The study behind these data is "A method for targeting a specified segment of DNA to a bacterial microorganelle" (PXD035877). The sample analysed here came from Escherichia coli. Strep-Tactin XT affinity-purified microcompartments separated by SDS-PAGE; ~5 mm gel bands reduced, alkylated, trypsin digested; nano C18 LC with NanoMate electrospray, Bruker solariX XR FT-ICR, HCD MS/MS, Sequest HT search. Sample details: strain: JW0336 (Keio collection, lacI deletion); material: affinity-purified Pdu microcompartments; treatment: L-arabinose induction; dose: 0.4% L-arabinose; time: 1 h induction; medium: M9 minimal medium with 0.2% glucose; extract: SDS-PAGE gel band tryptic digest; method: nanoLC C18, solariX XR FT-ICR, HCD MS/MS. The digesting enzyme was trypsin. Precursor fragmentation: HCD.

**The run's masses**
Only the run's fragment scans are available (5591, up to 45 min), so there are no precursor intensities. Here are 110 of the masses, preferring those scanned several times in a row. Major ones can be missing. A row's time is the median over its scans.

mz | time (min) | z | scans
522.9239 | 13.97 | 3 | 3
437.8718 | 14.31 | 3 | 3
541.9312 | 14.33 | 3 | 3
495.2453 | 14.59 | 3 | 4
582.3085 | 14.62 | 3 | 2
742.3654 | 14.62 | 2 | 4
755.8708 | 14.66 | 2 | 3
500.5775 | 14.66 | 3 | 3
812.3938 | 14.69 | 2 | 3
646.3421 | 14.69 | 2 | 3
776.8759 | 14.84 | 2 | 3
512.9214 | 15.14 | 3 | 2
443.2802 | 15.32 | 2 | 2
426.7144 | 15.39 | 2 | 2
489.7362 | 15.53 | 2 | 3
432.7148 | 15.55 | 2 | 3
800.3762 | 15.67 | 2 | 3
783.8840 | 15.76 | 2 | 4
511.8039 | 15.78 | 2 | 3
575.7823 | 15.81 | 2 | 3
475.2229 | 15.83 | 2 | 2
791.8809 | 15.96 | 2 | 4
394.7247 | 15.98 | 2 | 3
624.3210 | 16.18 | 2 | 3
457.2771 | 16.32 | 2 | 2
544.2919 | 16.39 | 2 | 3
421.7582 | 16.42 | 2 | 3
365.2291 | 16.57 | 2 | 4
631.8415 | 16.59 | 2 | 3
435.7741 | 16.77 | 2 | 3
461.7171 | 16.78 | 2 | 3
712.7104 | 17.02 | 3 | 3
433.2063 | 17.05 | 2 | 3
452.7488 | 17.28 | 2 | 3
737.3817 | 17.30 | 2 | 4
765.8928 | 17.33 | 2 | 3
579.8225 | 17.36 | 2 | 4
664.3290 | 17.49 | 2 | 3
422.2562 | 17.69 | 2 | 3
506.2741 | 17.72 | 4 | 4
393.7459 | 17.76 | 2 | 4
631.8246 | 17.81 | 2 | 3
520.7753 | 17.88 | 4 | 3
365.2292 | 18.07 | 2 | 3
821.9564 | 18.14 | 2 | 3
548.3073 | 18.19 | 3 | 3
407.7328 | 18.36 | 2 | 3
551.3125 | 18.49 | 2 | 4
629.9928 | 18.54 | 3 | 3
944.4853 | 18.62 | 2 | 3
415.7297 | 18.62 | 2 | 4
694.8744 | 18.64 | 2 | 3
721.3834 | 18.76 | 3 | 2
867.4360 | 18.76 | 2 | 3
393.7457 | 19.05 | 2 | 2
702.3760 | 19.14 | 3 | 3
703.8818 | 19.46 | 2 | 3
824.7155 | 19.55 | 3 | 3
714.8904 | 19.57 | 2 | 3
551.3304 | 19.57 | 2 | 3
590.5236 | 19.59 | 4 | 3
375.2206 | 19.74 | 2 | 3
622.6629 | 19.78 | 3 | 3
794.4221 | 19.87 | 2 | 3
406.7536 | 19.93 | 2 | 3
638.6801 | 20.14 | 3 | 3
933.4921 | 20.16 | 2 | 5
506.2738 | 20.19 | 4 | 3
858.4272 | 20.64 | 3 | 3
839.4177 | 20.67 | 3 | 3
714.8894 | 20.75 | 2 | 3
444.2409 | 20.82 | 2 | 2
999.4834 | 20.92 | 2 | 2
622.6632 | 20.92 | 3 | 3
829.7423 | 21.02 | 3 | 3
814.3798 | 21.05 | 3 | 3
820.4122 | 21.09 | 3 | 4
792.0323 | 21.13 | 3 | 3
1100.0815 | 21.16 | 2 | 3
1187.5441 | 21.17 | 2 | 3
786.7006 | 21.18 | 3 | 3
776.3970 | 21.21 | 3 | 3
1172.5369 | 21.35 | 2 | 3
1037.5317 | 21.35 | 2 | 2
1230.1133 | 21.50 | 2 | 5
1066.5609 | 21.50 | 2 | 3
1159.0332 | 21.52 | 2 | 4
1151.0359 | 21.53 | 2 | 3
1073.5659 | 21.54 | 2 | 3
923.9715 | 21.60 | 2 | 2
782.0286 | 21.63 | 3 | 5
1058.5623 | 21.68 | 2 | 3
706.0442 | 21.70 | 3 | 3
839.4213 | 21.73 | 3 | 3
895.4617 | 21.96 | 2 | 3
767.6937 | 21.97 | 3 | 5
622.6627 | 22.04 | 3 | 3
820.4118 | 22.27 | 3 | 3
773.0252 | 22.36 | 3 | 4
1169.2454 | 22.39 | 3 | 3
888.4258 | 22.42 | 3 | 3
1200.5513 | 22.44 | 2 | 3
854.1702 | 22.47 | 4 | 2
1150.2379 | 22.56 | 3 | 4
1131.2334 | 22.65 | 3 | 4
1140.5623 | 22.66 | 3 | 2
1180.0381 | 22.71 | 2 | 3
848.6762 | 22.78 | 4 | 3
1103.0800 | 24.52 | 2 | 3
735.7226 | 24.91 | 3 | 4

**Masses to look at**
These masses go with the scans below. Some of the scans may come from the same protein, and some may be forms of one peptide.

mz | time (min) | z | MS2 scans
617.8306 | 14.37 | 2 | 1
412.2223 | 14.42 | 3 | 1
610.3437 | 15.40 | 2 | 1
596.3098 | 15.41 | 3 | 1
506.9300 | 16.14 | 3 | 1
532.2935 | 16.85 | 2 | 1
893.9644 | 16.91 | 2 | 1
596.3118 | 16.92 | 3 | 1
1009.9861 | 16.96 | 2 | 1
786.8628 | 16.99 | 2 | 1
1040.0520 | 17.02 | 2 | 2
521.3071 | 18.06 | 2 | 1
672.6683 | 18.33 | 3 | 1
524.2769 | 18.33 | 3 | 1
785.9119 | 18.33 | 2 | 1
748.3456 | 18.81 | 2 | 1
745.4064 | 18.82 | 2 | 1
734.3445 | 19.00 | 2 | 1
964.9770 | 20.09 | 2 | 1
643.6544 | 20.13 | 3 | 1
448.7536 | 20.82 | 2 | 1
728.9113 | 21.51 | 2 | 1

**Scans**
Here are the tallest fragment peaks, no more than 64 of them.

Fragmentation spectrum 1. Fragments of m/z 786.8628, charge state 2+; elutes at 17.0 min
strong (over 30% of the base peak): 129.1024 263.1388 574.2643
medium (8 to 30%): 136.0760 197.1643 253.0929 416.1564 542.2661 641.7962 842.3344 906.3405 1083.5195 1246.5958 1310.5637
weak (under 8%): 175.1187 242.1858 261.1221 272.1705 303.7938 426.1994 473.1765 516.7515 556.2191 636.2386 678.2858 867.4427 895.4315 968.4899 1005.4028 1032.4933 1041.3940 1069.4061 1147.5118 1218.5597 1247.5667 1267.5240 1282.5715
Proposed sequence: KISAQM(ox)GYHDYPF
Assignment confidence: good
Ion assignments: 263.1388 -> y2, 426.1994 -> y3, 678.2858 -> y5, 242.1858 -> b2, 895.4315 -> b8, 1032.4933 -> b9, 516.7515 -> b9²⁺, 1147.5118 -> b10, 574.2643 -> b10²⁺, 1310.5637 -> b11, 968.4899 -> b9-CH4SO, 1083.5195 -> b10-CH4SO, 867.4427 -> a8, 253.0929 -> internal HD, 261.1221 -> internal YP, 416.1564 -> internal YHD, 473.1765 -> internal GYHD, 136.0760 -> imm. Y

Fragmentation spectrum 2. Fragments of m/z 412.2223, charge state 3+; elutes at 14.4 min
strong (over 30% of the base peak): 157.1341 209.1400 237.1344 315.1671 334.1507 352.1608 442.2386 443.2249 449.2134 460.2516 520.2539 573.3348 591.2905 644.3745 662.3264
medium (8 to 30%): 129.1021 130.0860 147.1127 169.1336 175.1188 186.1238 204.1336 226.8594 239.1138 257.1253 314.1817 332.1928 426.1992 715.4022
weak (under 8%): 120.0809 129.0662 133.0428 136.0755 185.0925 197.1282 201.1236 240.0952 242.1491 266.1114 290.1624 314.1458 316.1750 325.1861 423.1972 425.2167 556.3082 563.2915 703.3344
Proposed sequence: HVDPAAAIQQGK
Assignment confidence: firm
Ion assignments: 147.1127 -> y1, 204.1336 -> y2, 332.1928 -> y3, 460.2516 -> y4, 573.3348 -> y5, 644.3745 -> y6, 715.4022 -> y7, 237.1344 -> b2, 352.1608 -> b3, 449.2134 -> b4, 520.2539 -> b5, 591.2905 -> b6, 662.3264 -> b7, 129.1021 -> y1-H2O, 130.0860 -> y1-NH3, 186.1238 -> y2-H2O, 314.1817 -> y3-H2O, 315.1671 -> y3-NH3, 442.2386 -> y4-H2O, 443.2249 -> y4-NH3, 556.3082 -> y5-NH3, 334.1507 -> b3-H2O, 209.1400 -> a2, 563.2915 -> a6, 242.1491 -> internal IQ, 257.1253 -> internal QQ, 314.1458 -> internal QQG

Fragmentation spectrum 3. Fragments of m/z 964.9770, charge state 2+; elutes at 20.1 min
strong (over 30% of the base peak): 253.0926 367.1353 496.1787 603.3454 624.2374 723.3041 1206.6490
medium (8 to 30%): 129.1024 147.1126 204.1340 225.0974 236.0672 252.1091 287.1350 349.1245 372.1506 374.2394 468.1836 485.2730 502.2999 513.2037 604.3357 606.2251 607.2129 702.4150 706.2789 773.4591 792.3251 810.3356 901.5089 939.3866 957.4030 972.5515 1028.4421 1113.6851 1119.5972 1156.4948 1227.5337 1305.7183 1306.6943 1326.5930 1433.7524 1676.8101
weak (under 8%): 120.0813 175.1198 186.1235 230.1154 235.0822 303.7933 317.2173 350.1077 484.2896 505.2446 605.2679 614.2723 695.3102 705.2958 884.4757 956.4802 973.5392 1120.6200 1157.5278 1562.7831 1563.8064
Proposed sequence: DHNEQVSFAQAVTQGLGK
Assignment confidence: firm
Ion assignments: 147.1126 -> y1, 204.1340 -> y2, 317.2173 -> y3, 374.2394 -> y4, 502.2999 -> y5, 603.3454 -> y6, 702.4150 -> y7, 773.4591 -> y8, 901.5089 -> y9, 972.5515 -> y10, 1206.6490 -> y12, 1305.7183 -> y13, 253.0926 -> b2, 367.1353 -> b3, 496.1787 -> b4, 624.2374 -> b5, 723.3041 -> b6, 810.3356 -> b7, 957.4030 -> b8, 1028.4421 -> b9, 1156.4948 -> b10, 1227.5337 -> b11, 614.2723 -> b11²⁺, 1326.5930 -> b12, 129.1024 -> y1-H2O, 186.1235 -> y2-H2O, 485.2730 -> y5-NH3, 884.4757 -> y9-NH3, 235.0822 -> b2-H2O, 349.1245 -> b3-H2O, 350.1077 -> b3-NH3, 606.2251 -> b5-H2O, 607.2129 -> b5-NH3, 705.2958 -> b6-H2O, 706.2789 -> b6-NH3, 792.3251 -> b7-H2O, 939.3866 -> b8-H2O, 605.2679 -> b11-H2O²⁺, 225.0974 -> a2, 468.1836 -> a4, 695.3102 -> a6, 230.1154 -> internal TQ, 252.1091 -> internal HN, 287.1350 -> internal TQG, 372.1506 -> internal NEQ, 120.0813 -> imm. F

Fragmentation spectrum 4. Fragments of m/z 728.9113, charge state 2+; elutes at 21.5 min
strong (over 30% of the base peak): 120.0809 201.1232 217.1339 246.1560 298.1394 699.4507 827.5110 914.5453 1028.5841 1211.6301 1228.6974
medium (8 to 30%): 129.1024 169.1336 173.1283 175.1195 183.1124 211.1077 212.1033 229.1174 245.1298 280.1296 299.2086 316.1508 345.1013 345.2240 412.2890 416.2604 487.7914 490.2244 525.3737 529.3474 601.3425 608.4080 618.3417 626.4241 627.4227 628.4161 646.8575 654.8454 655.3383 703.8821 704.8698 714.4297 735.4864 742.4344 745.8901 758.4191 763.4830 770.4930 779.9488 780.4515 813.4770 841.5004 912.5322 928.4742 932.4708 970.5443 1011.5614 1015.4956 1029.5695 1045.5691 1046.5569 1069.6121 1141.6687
Proposed sequence: EVSLNSGAAVLAGLR
Assignment confidence: firm
Ion assignments: 175.1195 -> y1, 345.2240 -> y3, 416.2604 -> y4, 529.3474 -> y5, 628.4161 -> y6, 699.4507 -> y7, 770.4930 -> y8, 827.5110 -> y9, 914.5453 -> y10, 1028.5841 -> y11, 1141.6687 -> y12, 1228.6974 -> y13, 229.1174 -> b2, 316.1508 -> b3, 928.4742 -> b10, 1011.5614 -> y11-NH3, 211.1077 -> b2-H2O, 298.1394 -> b3-H2O, 201.1232 -> a2

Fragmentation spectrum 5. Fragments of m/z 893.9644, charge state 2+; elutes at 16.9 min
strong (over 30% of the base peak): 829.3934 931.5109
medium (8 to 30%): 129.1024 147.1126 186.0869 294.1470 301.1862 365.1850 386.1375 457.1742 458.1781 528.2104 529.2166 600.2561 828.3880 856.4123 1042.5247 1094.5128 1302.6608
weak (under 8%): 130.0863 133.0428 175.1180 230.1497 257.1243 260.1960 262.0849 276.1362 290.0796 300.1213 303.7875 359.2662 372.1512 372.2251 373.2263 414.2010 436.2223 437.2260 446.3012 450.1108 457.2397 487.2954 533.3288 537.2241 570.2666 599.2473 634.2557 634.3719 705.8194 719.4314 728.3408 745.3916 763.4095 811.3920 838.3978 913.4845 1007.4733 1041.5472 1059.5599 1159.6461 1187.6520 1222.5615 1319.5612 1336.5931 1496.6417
Proposed sequence: ANADLDKQPDSVSSVLK
Assignment confidence: firm
Ion assignments: 147.1126 -> y1, 260.1960 -> y2, 359.2662 -> y3, 446.3012 -> y4, 533.3288 -> y5, 719.4314 -> y7, 931.5109 -> y9, 1059.5599 -> y10, 1187.6520 -> y11, 186.0869 -> b2, 257.1243 -> b3, 372.1512 -> b4, 600.2561 -> b6, 856.4123 -> b8, 129.1024 -> y1-H2O, 130.0863 -> y1-NH3, 913.4845 -> y9-H2O, 1041.5472 -> y10-H2O, 1042.5247 -> y10-NH3, 838.3978 -> b8-H2O, 705.8194 -> b14-H2O²⁺, 300.1213 -> internal PDS, 414.2010 -> internal NADL

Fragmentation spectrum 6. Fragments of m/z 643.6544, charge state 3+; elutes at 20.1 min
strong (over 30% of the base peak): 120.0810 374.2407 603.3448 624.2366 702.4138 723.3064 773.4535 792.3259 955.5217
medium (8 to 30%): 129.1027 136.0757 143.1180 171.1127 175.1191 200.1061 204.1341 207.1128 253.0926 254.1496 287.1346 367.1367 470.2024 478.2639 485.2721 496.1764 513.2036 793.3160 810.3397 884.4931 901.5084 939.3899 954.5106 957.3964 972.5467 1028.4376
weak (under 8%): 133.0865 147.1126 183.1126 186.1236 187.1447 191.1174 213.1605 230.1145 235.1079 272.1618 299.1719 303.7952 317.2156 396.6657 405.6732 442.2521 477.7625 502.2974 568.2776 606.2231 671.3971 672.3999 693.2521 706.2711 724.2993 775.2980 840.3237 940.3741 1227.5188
Same neutral mass as scan 3, in a different charge state and at about the same time. Recurring here: scan 3's y3, y4, y5, y6, y7, y8, y9 and y10.
Proposed sequence: DHNEQVSFAQAVTQGLGK
Assignment confidence: firm
Ion assignments: 147.1126 -> y1, 204.1341 -> y2, 317.2156 -> y3, 374.2407 -> y4, 502.2974 -> y5, 603.3448 -> y6, 702.4138 -> y7, 773.4535 -> y8, 901.5084 -> y9, 972.5467 -> y10, 253.0926 -> b2, 367.1367 -> b3, 496.1764 -> b4, 624.2366 -> b5, 723.3064 -> b6, 810.3397 -> b7, 405.6732 -> b7²⁺, 957.3964 -> b8, 1028.4376 -> b9, 1227.5188 -> b11, 129.1027 -> y1-H2O, 186.1236 -> y2-H2O, 485.2721 -> y5-NH3, 884.4931 -> y9-NH3, 442.2521 -> y9-H2O²⁺, 955.5217 -> y10-NH3, 478.2639 -> y10-NH3²⁺, 606.2231 -> b5-H2O, 706.2711 -> b6-NH3, 792.3259 -> b7-H2O, 793.3160 -> b7-NH3, 396.6657 -> b7-H2O²⁺, 939.3899 -> b8-H2O, 940.3741 -> b8-NH3, 470.2024 -> b8-H2O²⁺, 143.1180 -> internal AV-CO, 171.1127 -> internal AV, 207.1128 -> internal SF-CO, 230.1145 -> internal TQ, 235.1079 -> internal SF, 254.1496 -> internal AVT-H2O, 272.1618 -> internal AVT, 287.1346 -> internal TQG, 299.1719 -> internal QAV, 120.0810 -> imm. F

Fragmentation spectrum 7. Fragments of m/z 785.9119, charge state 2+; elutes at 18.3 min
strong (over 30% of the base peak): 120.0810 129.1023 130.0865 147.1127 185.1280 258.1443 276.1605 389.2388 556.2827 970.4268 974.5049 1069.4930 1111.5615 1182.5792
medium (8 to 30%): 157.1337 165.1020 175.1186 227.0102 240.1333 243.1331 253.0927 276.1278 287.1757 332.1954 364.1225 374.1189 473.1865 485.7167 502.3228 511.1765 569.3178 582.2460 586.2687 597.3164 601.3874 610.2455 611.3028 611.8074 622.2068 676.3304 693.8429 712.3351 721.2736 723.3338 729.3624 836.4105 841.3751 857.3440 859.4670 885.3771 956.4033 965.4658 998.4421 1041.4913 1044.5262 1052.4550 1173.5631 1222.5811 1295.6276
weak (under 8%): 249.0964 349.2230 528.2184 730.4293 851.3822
Proposed sequence: LAFQHDEEVLIEK
Assignment confidence: firm
Ion assignments: 147.1127 -> y1, 276.1605 -> y2, 389.2388 -> y3, 502.3228 -> y4, 601.3874 -> y5, 730.4293 -> y6, 859.4670 -> y7, 974.5049 -> y8, 1111.5615 -> y9, 556.2827 -> y9²⁺, 693.8429 -> y11²⁺, 729.3624 -> y12²⁺, 185.1280 -> b2, 332.1954 -> b3, 597.3164 -> b5, 712.3351 -> b6, 841.3751 -> b7, 970.4268 -> b8, 485.7167 -> b8²⁺, 1069.4930 -> b9, 1182.5792 -> b10, 129.1023 -> y1-H2O, 130.0865 -> y1-NH3, 258.1443 -> y2-H2O, 1222.5811 -> y10-NH3, 611.3028 -> y10-H2O²⁺, 611.8074 -> y10-NH3²⁺, 1052.4550 -> b9-NH3, 157.1337 -> a2, 569.3178 -> a5, 1041.4913 -> a9, 243.1331 -> internal IE, 253.0927 -> internal HD, 374.1189 -> internal DEE, 473.1865 -> internal DEEV, 511.1765 -> internal HDEE, 528.2184 -> internal FQHD, 120.0810 -> imm. F

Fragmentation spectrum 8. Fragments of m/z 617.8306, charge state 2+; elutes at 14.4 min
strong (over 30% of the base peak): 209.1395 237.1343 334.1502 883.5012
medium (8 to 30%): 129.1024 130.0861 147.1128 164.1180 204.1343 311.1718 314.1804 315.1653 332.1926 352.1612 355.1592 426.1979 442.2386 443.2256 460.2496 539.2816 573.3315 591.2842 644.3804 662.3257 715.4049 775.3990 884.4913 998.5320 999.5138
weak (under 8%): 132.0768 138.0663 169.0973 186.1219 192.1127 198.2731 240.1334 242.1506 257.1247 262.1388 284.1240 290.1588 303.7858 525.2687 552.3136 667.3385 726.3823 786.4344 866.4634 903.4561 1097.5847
Same neutral mass as scan 2, in a different charge state and at about the same time. Shared peaks include that scan's b7, y1, y2, y3, y4, y5, y6 and y7.
Proposed sequence: HVDPAAAIQQGK
Assignment confidence: firm
Ion assignments: 147.1128 -> y1, 204.1343 -> y2, 332.1926 -> y3, 460.2496 -> y4, 573.3315 -> y5, 644.3804 -> y6, 715.4049 -> y7, 786.4344 -> y8, 883.5012 -> y9, 998.5320 -> y10, 1097.5847 -> y11, 237.1343 -> b2, 352.1612 -> b3, 591.2842 -> b6, 662.3257 -> b7, 775.3990 -> b8, 903.4561 -> b9, 129.1024 -> y1-H2O, 130.0861 -> y1-NH3, 186.1219 -> y2-H2O, 315.1653 -> y3-NH3, 442.2386 -> y4-H2O, 443.2256 -> y4-NH3, 314.1804 -> y6-NH3²⁺, 866.4634 -> y9-NH3, 334.1502 -> b3-H2O, 209.1395 -> a2, 169.0973 -> internal PA, 240.1334 -> internal PAA, 242.1506 -> internal IQ, 257.1247 -> internal QQ, 284.1240 -> internal DPA, 311.1718 -> internal PAAA, 355.1592 -> internal DPAA, 552.3136 -> internal PAAAIQ

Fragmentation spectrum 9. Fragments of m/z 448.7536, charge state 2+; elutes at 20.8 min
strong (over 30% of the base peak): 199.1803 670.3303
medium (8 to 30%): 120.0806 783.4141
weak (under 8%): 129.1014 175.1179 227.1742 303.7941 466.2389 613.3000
Proposed sequence: LLGFSGFR
Assignment confidence: firm
Ion assignments: 175.1179 -> y1, 466.2389 -> y4, 613.3000 -> y5, 670.3303 -> y6, 783.4141 -> y7, 227.1742 -> b2, 199.1803 -> a2, 120.0806 -> imm. F

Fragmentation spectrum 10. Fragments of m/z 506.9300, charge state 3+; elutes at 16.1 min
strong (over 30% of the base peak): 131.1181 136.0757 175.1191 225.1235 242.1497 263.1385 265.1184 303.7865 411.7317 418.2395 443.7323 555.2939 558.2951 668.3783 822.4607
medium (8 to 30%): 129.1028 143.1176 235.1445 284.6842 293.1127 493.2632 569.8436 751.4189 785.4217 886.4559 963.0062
Proposed sequence: LQEYVAM(ox)LHTAAR
Assignment confidence: firm
Ion assignments: 175.1191 -> y1, 418.2395 -> y4, 555.2939 -> y5, 668.3783 -> y6, 886.4559 -> y8, 443.7323 -> y8²⁺, 493.2632 -> y9²⁺, 242.1497 -> b2, 751.4189 -> y7-CH4SO, 822.4607 -> y8-CH4SO, 411.7317 -> y8-CH4SO²⁺, 225.1235 -> b2-NH3, 235.1445 -> internal YV-CO, 263.1385 -> internal YV, 265.1184 -> internal EY-CO, 293.1127 -> internal EY, 136.0757 -> imm. Y

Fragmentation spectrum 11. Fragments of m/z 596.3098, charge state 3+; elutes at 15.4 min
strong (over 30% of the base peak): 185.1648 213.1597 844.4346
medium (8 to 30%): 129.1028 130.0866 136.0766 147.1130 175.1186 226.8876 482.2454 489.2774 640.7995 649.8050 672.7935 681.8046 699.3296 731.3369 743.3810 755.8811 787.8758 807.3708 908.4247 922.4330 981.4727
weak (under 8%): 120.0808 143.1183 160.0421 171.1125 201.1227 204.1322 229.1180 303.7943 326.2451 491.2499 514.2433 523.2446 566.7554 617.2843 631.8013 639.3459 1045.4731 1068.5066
Proposed sequence: IVLVETSHTGNM(ox)GSVAR
Assignment confidence: firm
Ion assignments: 175.1186 -> y1, 489.2774 -> y5, 807.3708 -> y8, 908.4247 -> y9, 1045.4731 -> y10, 523.2446 -> y10²⁺, 566.7554 -> y11²⁺, 617.2843 -> y12²⁺, 681.8046 -> y13²⁺, 731.3369 -> y14²⁺, 787.8758 -> y15²⁺, 213.1597 -> b2, 326.2451 -> b3, 743.3810 -> y8-CH4SO, 514.2433 -> y10-H2O²⁺, 649.8050 -> y13-CH4SO²⁺, 672.7935 -> y13-H2O²⁺, 755.8811 -> y15-CH4SO²⁺, 185.1648 -> a2, 143.1183 -> internal VA-CO, 171.1125 -> internal VA, 201.1227 -> internal VE-CO, 229.1180 -> internal VE

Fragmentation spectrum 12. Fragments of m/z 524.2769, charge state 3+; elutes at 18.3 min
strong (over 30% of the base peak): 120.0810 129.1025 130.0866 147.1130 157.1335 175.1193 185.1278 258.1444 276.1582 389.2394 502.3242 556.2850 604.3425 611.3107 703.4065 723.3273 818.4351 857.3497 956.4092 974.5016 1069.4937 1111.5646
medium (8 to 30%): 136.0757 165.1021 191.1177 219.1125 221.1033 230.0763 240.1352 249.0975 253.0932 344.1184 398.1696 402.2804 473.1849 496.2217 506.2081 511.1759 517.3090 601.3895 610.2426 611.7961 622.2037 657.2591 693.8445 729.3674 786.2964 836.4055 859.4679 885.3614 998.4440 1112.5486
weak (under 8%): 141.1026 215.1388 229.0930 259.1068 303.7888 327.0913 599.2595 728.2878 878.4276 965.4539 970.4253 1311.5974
The same neutral mass as scan 7, at another charge and at about the same time. Recurring here: scan 7's y4, y5, y7, y8, y9, y9²⁺, y11²⁺ and y12²⁺.
Proposed sequence: LAFQHDEEVLIEK
Assignment confidence: firm
Ion assignments: 147.1130 -> y1, 276.1582 -> y2, 389.2394 -> y3, 502.3242 -> y4, 601.3895 -> y5, 859.4679 -> y7, 974.5016 -> y8, 1111.5646 -> y9, 556.2850 -> y9²⁺, 693.8445 -> y11²⁺, 729.3674 -> y12²⁺, 185.1278 -> b2, 970.4253 -> b8, 1069.4937 -> b9, 129.1025 -> y1-H2O, 130.0866 -> y1-NH3, 258.1444 -> y2-H2O, 611.3107 -> y10-H2O²⁺, 611.7961 -> y10-NH3²⁺, 157.1335 -> a2, 191.1177 -> internal AF-CO, 219.1125 -> internal AF, 253.0932 -> internal HD, 473.1849 -> internal DEEV, 511.1759 -> internal HDEE, 120.0810 -> imm. F

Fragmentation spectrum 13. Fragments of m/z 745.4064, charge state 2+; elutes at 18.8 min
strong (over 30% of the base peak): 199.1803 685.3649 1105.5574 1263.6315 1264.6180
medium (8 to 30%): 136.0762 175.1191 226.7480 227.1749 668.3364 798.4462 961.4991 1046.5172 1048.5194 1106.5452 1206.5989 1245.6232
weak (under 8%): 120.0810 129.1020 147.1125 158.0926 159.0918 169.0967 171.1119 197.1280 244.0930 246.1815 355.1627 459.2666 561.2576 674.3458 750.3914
Proposed sequence: IIGTGSYLPE(cam)QVR
Assignment confidence: tentative
Ion assignments: 175.1191 -> y1, 685.3649 -> y5, 798.4462 -> y6, 961.4991 -> y7, 1105.5574 -> y9, 1206.5989 -> y10, 1263.6315 -> y11, 227.1749 -> b2, 158.0926 -> y1-NH3, 668.3364 -> y5-NH3, 1245.6232 -> y11-H2O, 674.3458 -> b7-H2O, 199.1803 -> a2, 171.1119 -> internal IG, 136.0762 -> imm. Y

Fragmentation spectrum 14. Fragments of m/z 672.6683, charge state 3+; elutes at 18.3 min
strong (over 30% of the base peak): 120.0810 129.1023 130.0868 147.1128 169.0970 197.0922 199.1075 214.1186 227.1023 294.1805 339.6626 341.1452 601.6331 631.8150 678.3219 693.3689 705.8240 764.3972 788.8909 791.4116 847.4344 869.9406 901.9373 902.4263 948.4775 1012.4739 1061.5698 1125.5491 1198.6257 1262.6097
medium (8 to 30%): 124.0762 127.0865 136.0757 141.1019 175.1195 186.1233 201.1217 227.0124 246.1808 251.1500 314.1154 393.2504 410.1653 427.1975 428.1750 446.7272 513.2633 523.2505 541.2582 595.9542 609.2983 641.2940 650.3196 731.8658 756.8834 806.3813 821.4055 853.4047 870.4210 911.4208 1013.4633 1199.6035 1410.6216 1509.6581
Proposed sequence: VNPENSIHLTM(ox)AGNEVFK
Assignment confidence: firm
Ion assignments: 147.1128 -> y1, 294.1805 -> y2, 393.2504 -> y3, 693.3689 -> y6, 764.3972 -> y7, 911.4208 -> y8, 1012.4739 -> y9, 1125.5491 -> y10, 1262.6097 -> y11, 631.8150 -> y11²⁺, 731.8658 -> y13²⁺, 788.8909 -> y14²⁺, 853.4047 -> y15²⁺, 901.9373 -> y16²⁺, 214.1186 -> b2, 641.2940 -> b6, 129.1023 -> y1-H2O, 130.0868 -> y1-NH3, 847.4344 -> y8-CH4SO, 948.4775 -> y9-CH4SO, 1198.6257 -> y11-CH4SO, 869.9406 -> y16-CH4SO²⁺, 197.0922 -> b2-NH3, 186.1233 -> a2, 199.1075 -> internal PE-CO, 201.1217 -> internal SI, 227.1023 -> internal PE, 251.1500 -> internal IH, 341.1452 -> internal NPE, 428.1750 -> internal PENS, 541.2582 -> internal PENSI, 678.3219 -> internal PENSIH, 120.0810 -> imm. F

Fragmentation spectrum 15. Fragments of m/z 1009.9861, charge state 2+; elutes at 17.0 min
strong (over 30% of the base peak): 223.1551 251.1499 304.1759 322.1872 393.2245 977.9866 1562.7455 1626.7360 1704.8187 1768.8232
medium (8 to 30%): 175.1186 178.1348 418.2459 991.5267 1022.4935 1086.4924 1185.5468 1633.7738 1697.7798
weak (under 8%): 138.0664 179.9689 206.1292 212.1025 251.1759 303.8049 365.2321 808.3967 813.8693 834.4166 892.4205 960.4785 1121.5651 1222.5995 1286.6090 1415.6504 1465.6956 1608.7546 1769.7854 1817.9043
Proposed sequence: HIAAPNETVSTM(ox)GFEAATR
Assignment confidence: firm
Ion assignments: 175.1186 -> y1, 418.2459 -> y4, 1086.4924 -> y10, 1185.5468 -> y11, 1286.6090 -> y12, 1415.6504 -> y13, 1626.7360 -> y15, 813.8693 -> y15²⁺, 1697.7798 -> y16, 1768.8232 -> y17, 251.1499 -> b2, 322.1872 -> b3, 393.2245 -> b4, 834.4166 -> b8, 1121.5651 -> b11, 1022.4935 -> y10-CH4SO, 1222.5995 -> y12-CH4SO, 1465.6956 -> y14-CH4SO, 1562.7455 -> y15-CH4SO, 1608.7546 -> y15-H2O, 1633.7738 -> y16-CH4SO, 1704.8187 -> y17-CH4SO, 1817.9043 -> y18-CH4SO, 304.1759 -> b3-H2O, 223.1551 -> a2, 365.2321 -> a4, 977.9866 -> prec-CH4SO²⁺, 212.1025 -> internal PN

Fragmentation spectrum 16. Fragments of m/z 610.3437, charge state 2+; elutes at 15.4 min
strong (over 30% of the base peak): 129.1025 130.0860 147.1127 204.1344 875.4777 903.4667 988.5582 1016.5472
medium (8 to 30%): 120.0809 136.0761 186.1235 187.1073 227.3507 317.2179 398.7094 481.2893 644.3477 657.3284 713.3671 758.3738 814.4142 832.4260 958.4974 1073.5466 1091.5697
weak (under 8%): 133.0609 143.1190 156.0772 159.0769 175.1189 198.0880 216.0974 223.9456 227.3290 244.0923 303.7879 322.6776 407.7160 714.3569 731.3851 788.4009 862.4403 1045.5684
Proposed sequence: RNPLYSTAIGK
Assignment confidence: firm
Ion assignments: 147.1127 -> y1, 204.1344 -> y2, 317.2179 -> y3, 481.2893 -> b4, 644.3477 -> b5, 322.6776 -> b5²⁺, 731.3851 -> b6, 832.4260 -> b7, 903.4667 -> b8, 1016.5472 -> b9, 129.1025 -> y1-H2O, 130.0860 -> y1-NH3, 186.1235 -> y2-H2O, 187.1073 -> y2-NH3, 1045.5684 -> y10-H2O, 713.3671 -> b6-H2O, 714.3569 -> b6-NH3, 814.4142 -> b7-H2O, 407.7160 -> b7-H2O²⁺, 875.4777 -> a8, 988.5582 -> a9, 136.0761 -> imm. Y

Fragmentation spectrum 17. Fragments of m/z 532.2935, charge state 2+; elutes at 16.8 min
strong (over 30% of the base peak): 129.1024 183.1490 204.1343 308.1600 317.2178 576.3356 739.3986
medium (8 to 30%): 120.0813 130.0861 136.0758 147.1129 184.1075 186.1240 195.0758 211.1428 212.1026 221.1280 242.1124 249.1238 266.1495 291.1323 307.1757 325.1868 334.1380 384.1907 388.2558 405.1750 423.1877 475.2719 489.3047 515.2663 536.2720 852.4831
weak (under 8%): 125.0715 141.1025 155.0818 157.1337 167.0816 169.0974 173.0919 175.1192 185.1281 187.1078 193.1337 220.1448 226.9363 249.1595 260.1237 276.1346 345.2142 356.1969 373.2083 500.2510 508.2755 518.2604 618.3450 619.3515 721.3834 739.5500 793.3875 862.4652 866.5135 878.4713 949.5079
Against scan 16, this peptide measures about 156.10 Da lighter. Shared peaks include that scan's y1, y2 and y3. Moved by the same mass: scan 16's b4 to 325.1868 (b3 here).
Proposed sequence: NPLYSTAIGK
Assignment confidence: firm
Ion assignments: 147.1129 -> y1, 204.1343 -> y2, 317.2178 -> y3, 388.2558 -> y4, 489.3047 -> y5, 576.3356 -> y6, 739.3986 -> y7, 852.4831 -> y8, 475.2719 -> y9²⁺, 212.1026 -> b2, 325.1868 -> b3, 129.1024 -> y1-H2O, 130.0861 -> y1-NH3, 186.1240 -> y2-H2O, 187.1078 -> y2-NH3, 721.3834 -> y7-H2O, 195.0758 -> b2-NH3, 307.1757 -> b3-H2O, 308.1600 -> b3-NH3, 184.1075 -> a2, 155.0818 -> internal TA-H2O, 157.1337 -> internal AI-CO, 173.0919 -> internal TA, 183.1490 -> internal PL-CO, 185.1281 -> internal AI, 211.1428 -> internal PL, 242.1124 -> internal STA-H2O, 260.1237 -> internal STA, 373.2083 -> internal STAI, 423.1877 -> internal YSTA, 136.0758 -> imm. Y

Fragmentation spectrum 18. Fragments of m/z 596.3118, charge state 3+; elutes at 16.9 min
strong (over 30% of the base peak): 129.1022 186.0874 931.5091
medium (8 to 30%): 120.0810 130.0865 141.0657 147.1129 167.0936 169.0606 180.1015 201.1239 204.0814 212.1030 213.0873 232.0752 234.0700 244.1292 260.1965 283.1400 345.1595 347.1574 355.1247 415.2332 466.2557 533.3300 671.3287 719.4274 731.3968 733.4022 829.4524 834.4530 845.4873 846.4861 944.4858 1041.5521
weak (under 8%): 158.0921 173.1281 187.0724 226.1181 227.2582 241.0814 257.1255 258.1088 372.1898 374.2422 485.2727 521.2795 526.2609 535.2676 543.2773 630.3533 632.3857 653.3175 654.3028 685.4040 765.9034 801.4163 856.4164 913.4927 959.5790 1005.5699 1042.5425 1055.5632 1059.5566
The same neutral mass as scan 5, in a different charge state and at about the same time. The peaks in common include that scan's b3, b8, y1, y2, y5, y7, y9 and y10.
Proposed sequence: ANADLDKQPDSVSSVLK
Assignment confidence: firm
Ion assignments: 147.1129 -> y1, 260.1965 -> y2, 533.3300 -> y5, 719.4274 -> y7, 834.4530 -> y8, 931.5091 -> y9, 466.2557 -> y9²⁺, 1059.5566 -> y10, 765.9034 -> y14²⁺, 801.4163 -> y15²⁺, 186.0874 -> b2, 257.1255 -> b3, 856.4164 -> b8, 129.1022 -> y1-H2O, 130.0865 -> y1-NH3, 913.4927 -> y9-H2O, 1041.5521 -> y10-H2O, 1042.5425 -> y10-NH3, 521.2795 -> y10-H2O²⁺, 169.0606 -> b2-NH3, 355.1247 -> b4-NH3, 158.0921 -> a2, 187.0724 -> internal AD, 213.0873 -> internal PD, 226.1181 -> internal QP, 244.1292 -> internal DK, 372.1898 -> internal DKQ, 485.2727 -> internal LDKQ

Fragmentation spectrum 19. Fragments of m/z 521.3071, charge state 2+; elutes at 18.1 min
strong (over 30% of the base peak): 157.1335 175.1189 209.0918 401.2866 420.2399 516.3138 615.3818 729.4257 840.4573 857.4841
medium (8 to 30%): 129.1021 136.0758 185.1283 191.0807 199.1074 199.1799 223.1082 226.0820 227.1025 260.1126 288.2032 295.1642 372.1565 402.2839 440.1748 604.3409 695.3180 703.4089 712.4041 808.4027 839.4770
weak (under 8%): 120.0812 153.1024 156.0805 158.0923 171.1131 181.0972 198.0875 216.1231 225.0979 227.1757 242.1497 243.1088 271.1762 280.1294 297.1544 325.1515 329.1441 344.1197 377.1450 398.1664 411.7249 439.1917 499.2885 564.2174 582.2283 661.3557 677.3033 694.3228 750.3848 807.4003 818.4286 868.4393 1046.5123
Proposed sequence: ALQNVDLIR
Assignment confidence: firm
Ion assignments: 175.1189 -> y1, 288.2032 -> y2, 401.2866 -> y3, 516.3138 -> y4, 615.3818 -> y5, 729.4257 -> y6, 857.4841 -> y7, 185.1283 -> b2, 158.0923 -> y1-NH3, 271.1762 -> y2-NH3, 499.2885 -> y4-NH3, 712.4041 -> y6-NH3, 839.4770 -> y7-H2O, 840.4573 -> y7-NH3, 420.2399 -> y7-H2O²⁺, 157.1335 -> a2, 199.1799 -> internal LI-CO, 227.1757 -> internal LI, 242.1497 -> internal LQ, 243.1088 -> internal QN, 329.1441 -> internal NVD

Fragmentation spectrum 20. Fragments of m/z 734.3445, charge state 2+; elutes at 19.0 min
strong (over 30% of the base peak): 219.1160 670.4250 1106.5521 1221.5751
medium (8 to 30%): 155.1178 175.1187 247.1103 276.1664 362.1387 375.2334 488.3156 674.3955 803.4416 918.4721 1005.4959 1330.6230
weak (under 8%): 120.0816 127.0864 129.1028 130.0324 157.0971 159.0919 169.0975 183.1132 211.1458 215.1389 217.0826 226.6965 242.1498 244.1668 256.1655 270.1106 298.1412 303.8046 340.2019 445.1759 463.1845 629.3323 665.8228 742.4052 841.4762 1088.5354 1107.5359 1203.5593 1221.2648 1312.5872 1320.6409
Proposed sequence: M(ox)VDTSDEWIVTR
Assignment confidence: firm
Ion assignments: 175.1187 -> y1, 276.1664 -> y2, 375.2334 -> y3, 488.3156 -> y4, 674.3955 -> y5, 803.4416 -> y6, 918.4721 -> y7, 1005.4959 -> y8, 1106.5521 -> y9, 1221.5751 -> y10, 1320.6409 -> y11, 247.1103 -> b2, 362.1387 -> b3, 463.1845 -> b4, 1088.5354 -> y9-H2O, 1203.5593 -> y10-H2O, 183.1132 -> b2-CH4SO, 298.1412 -> b3-CH4SO, 445.1759 -> b4-H2O, 219.1160 -> a2, 217.0826 -> internal DT, 159.0919 -> imm. W

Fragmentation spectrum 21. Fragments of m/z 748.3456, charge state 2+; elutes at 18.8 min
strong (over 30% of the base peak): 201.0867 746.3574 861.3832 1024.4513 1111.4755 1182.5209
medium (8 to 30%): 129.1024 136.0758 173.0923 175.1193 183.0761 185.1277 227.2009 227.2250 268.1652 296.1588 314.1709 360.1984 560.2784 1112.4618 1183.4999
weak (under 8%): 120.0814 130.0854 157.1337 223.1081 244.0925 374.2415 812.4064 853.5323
Proposed sequence: EAIASYDWAENAR
Assignment confidence: firm
Ion assignments: 175.1193 -> y1, 360.1984 -> y3, 560.2784 -> y5, 746.3574 -> y6, 861.3832 -> y7, 1024.4513 -> y8, 1111.4755 -> y9, 1182.5209 -> y10, 201.0867 -> b2, 314.1709 -> b3, 183.0761 -> b2-H2O, 296.1588 -> b3-H2O, 173.0923 -> a2, 157.1337 -> internal AI-CO, 185.1277 -> internal AI, 244.0925 -> internal EN, 136.0758 -> imm. Y

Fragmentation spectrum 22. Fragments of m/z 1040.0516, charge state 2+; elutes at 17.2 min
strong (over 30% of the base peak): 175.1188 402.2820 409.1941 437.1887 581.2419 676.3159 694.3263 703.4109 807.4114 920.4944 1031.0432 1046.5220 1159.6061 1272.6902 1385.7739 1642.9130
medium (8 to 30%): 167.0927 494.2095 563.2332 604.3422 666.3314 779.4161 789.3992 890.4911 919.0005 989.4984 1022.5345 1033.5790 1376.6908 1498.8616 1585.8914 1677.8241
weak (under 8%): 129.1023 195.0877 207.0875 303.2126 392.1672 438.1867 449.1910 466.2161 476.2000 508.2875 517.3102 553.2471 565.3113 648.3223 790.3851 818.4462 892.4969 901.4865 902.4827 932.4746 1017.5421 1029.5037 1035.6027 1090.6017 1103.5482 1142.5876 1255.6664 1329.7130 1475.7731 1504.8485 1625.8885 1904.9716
Proposed sequence: unknown

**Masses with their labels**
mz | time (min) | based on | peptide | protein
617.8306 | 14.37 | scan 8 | HVDPAAAIQQGK | frdB
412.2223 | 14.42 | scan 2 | HVDPAAAIQQGK | frdB
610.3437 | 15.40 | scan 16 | RNPLYSTAIGK | kdgR
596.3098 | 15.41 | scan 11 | IVLVETSHTGNM(ox)GSVAR | trmJ
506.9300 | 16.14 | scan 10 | LQEYVAM(ox)LHTAAR | kdgR
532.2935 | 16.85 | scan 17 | NPLYSTAIGK | kdgR
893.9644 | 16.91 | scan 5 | ANADLDKQPDSVSSVLK | kdgR
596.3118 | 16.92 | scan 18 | ANADLDKQPDSVSSVLK | kdgR
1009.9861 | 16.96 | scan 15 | HIAAPNETVSTM(ox)GFEAATR | fabH
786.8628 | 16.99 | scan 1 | KISAQM(ox)GYHDYPF | kdgR
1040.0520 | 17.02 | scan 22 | no label | -
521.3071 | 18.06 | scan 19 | ALQNVDLIR | kdgR
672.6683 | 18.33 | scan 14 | VNPENSIHLTM(ox)AGNEVFK | fabH
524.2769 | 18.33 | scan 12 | LAFQHDEEVLIEK | ddlB
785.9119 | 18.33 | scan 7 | LAFQHDEEVLIEK | ddlB
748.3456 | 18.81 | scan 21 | EAIASYDWAENAR | pldA
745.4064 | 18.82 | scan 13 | IIGTGSYLPE(cam)QVR (only a guess) | fabH, if the peptide is right
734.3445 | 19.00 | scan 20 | M(ox)VDTSDEWIVTR | fabH
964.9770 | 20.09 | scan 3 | DHNEQVSFAQAVTQGLGK | thrC
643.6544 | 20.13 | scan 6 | DHNEQVSFAQAVTQGLGK | thrC
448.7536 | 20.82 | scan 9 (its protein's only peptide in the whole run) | LLGFSGFR | rpiR (rests on one peptide)
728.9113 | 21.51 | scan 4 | EVSLNSGAAVLAGLR | ddlB

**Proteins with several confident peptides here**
- Scans 1, 5, 10, 16, 17, 18 and 19: 6 peptides of HTH-type transcriptional regulator KdgR (kdgR, P76268). These scans cover residues 2-18, 83-91, 139-149 and 238-263 of its 263 residues.
- Scans 4, 7 and 12: 2 peptides of D-alanine--D-alanine ligase B (ddlB, Q8X9Y6). These scans cover residues 17-31 and 169-181 of its 306 residues.
- Scans 14, 15 and 20: 3 peptides of Beta-ketoacyl-[acyl-carrier-protein] synthase III (fabH, P0A6R2). These scans cover residues 25-36, 43-61 and 197-214 of its 317 residues. Scan 13 may belong here too.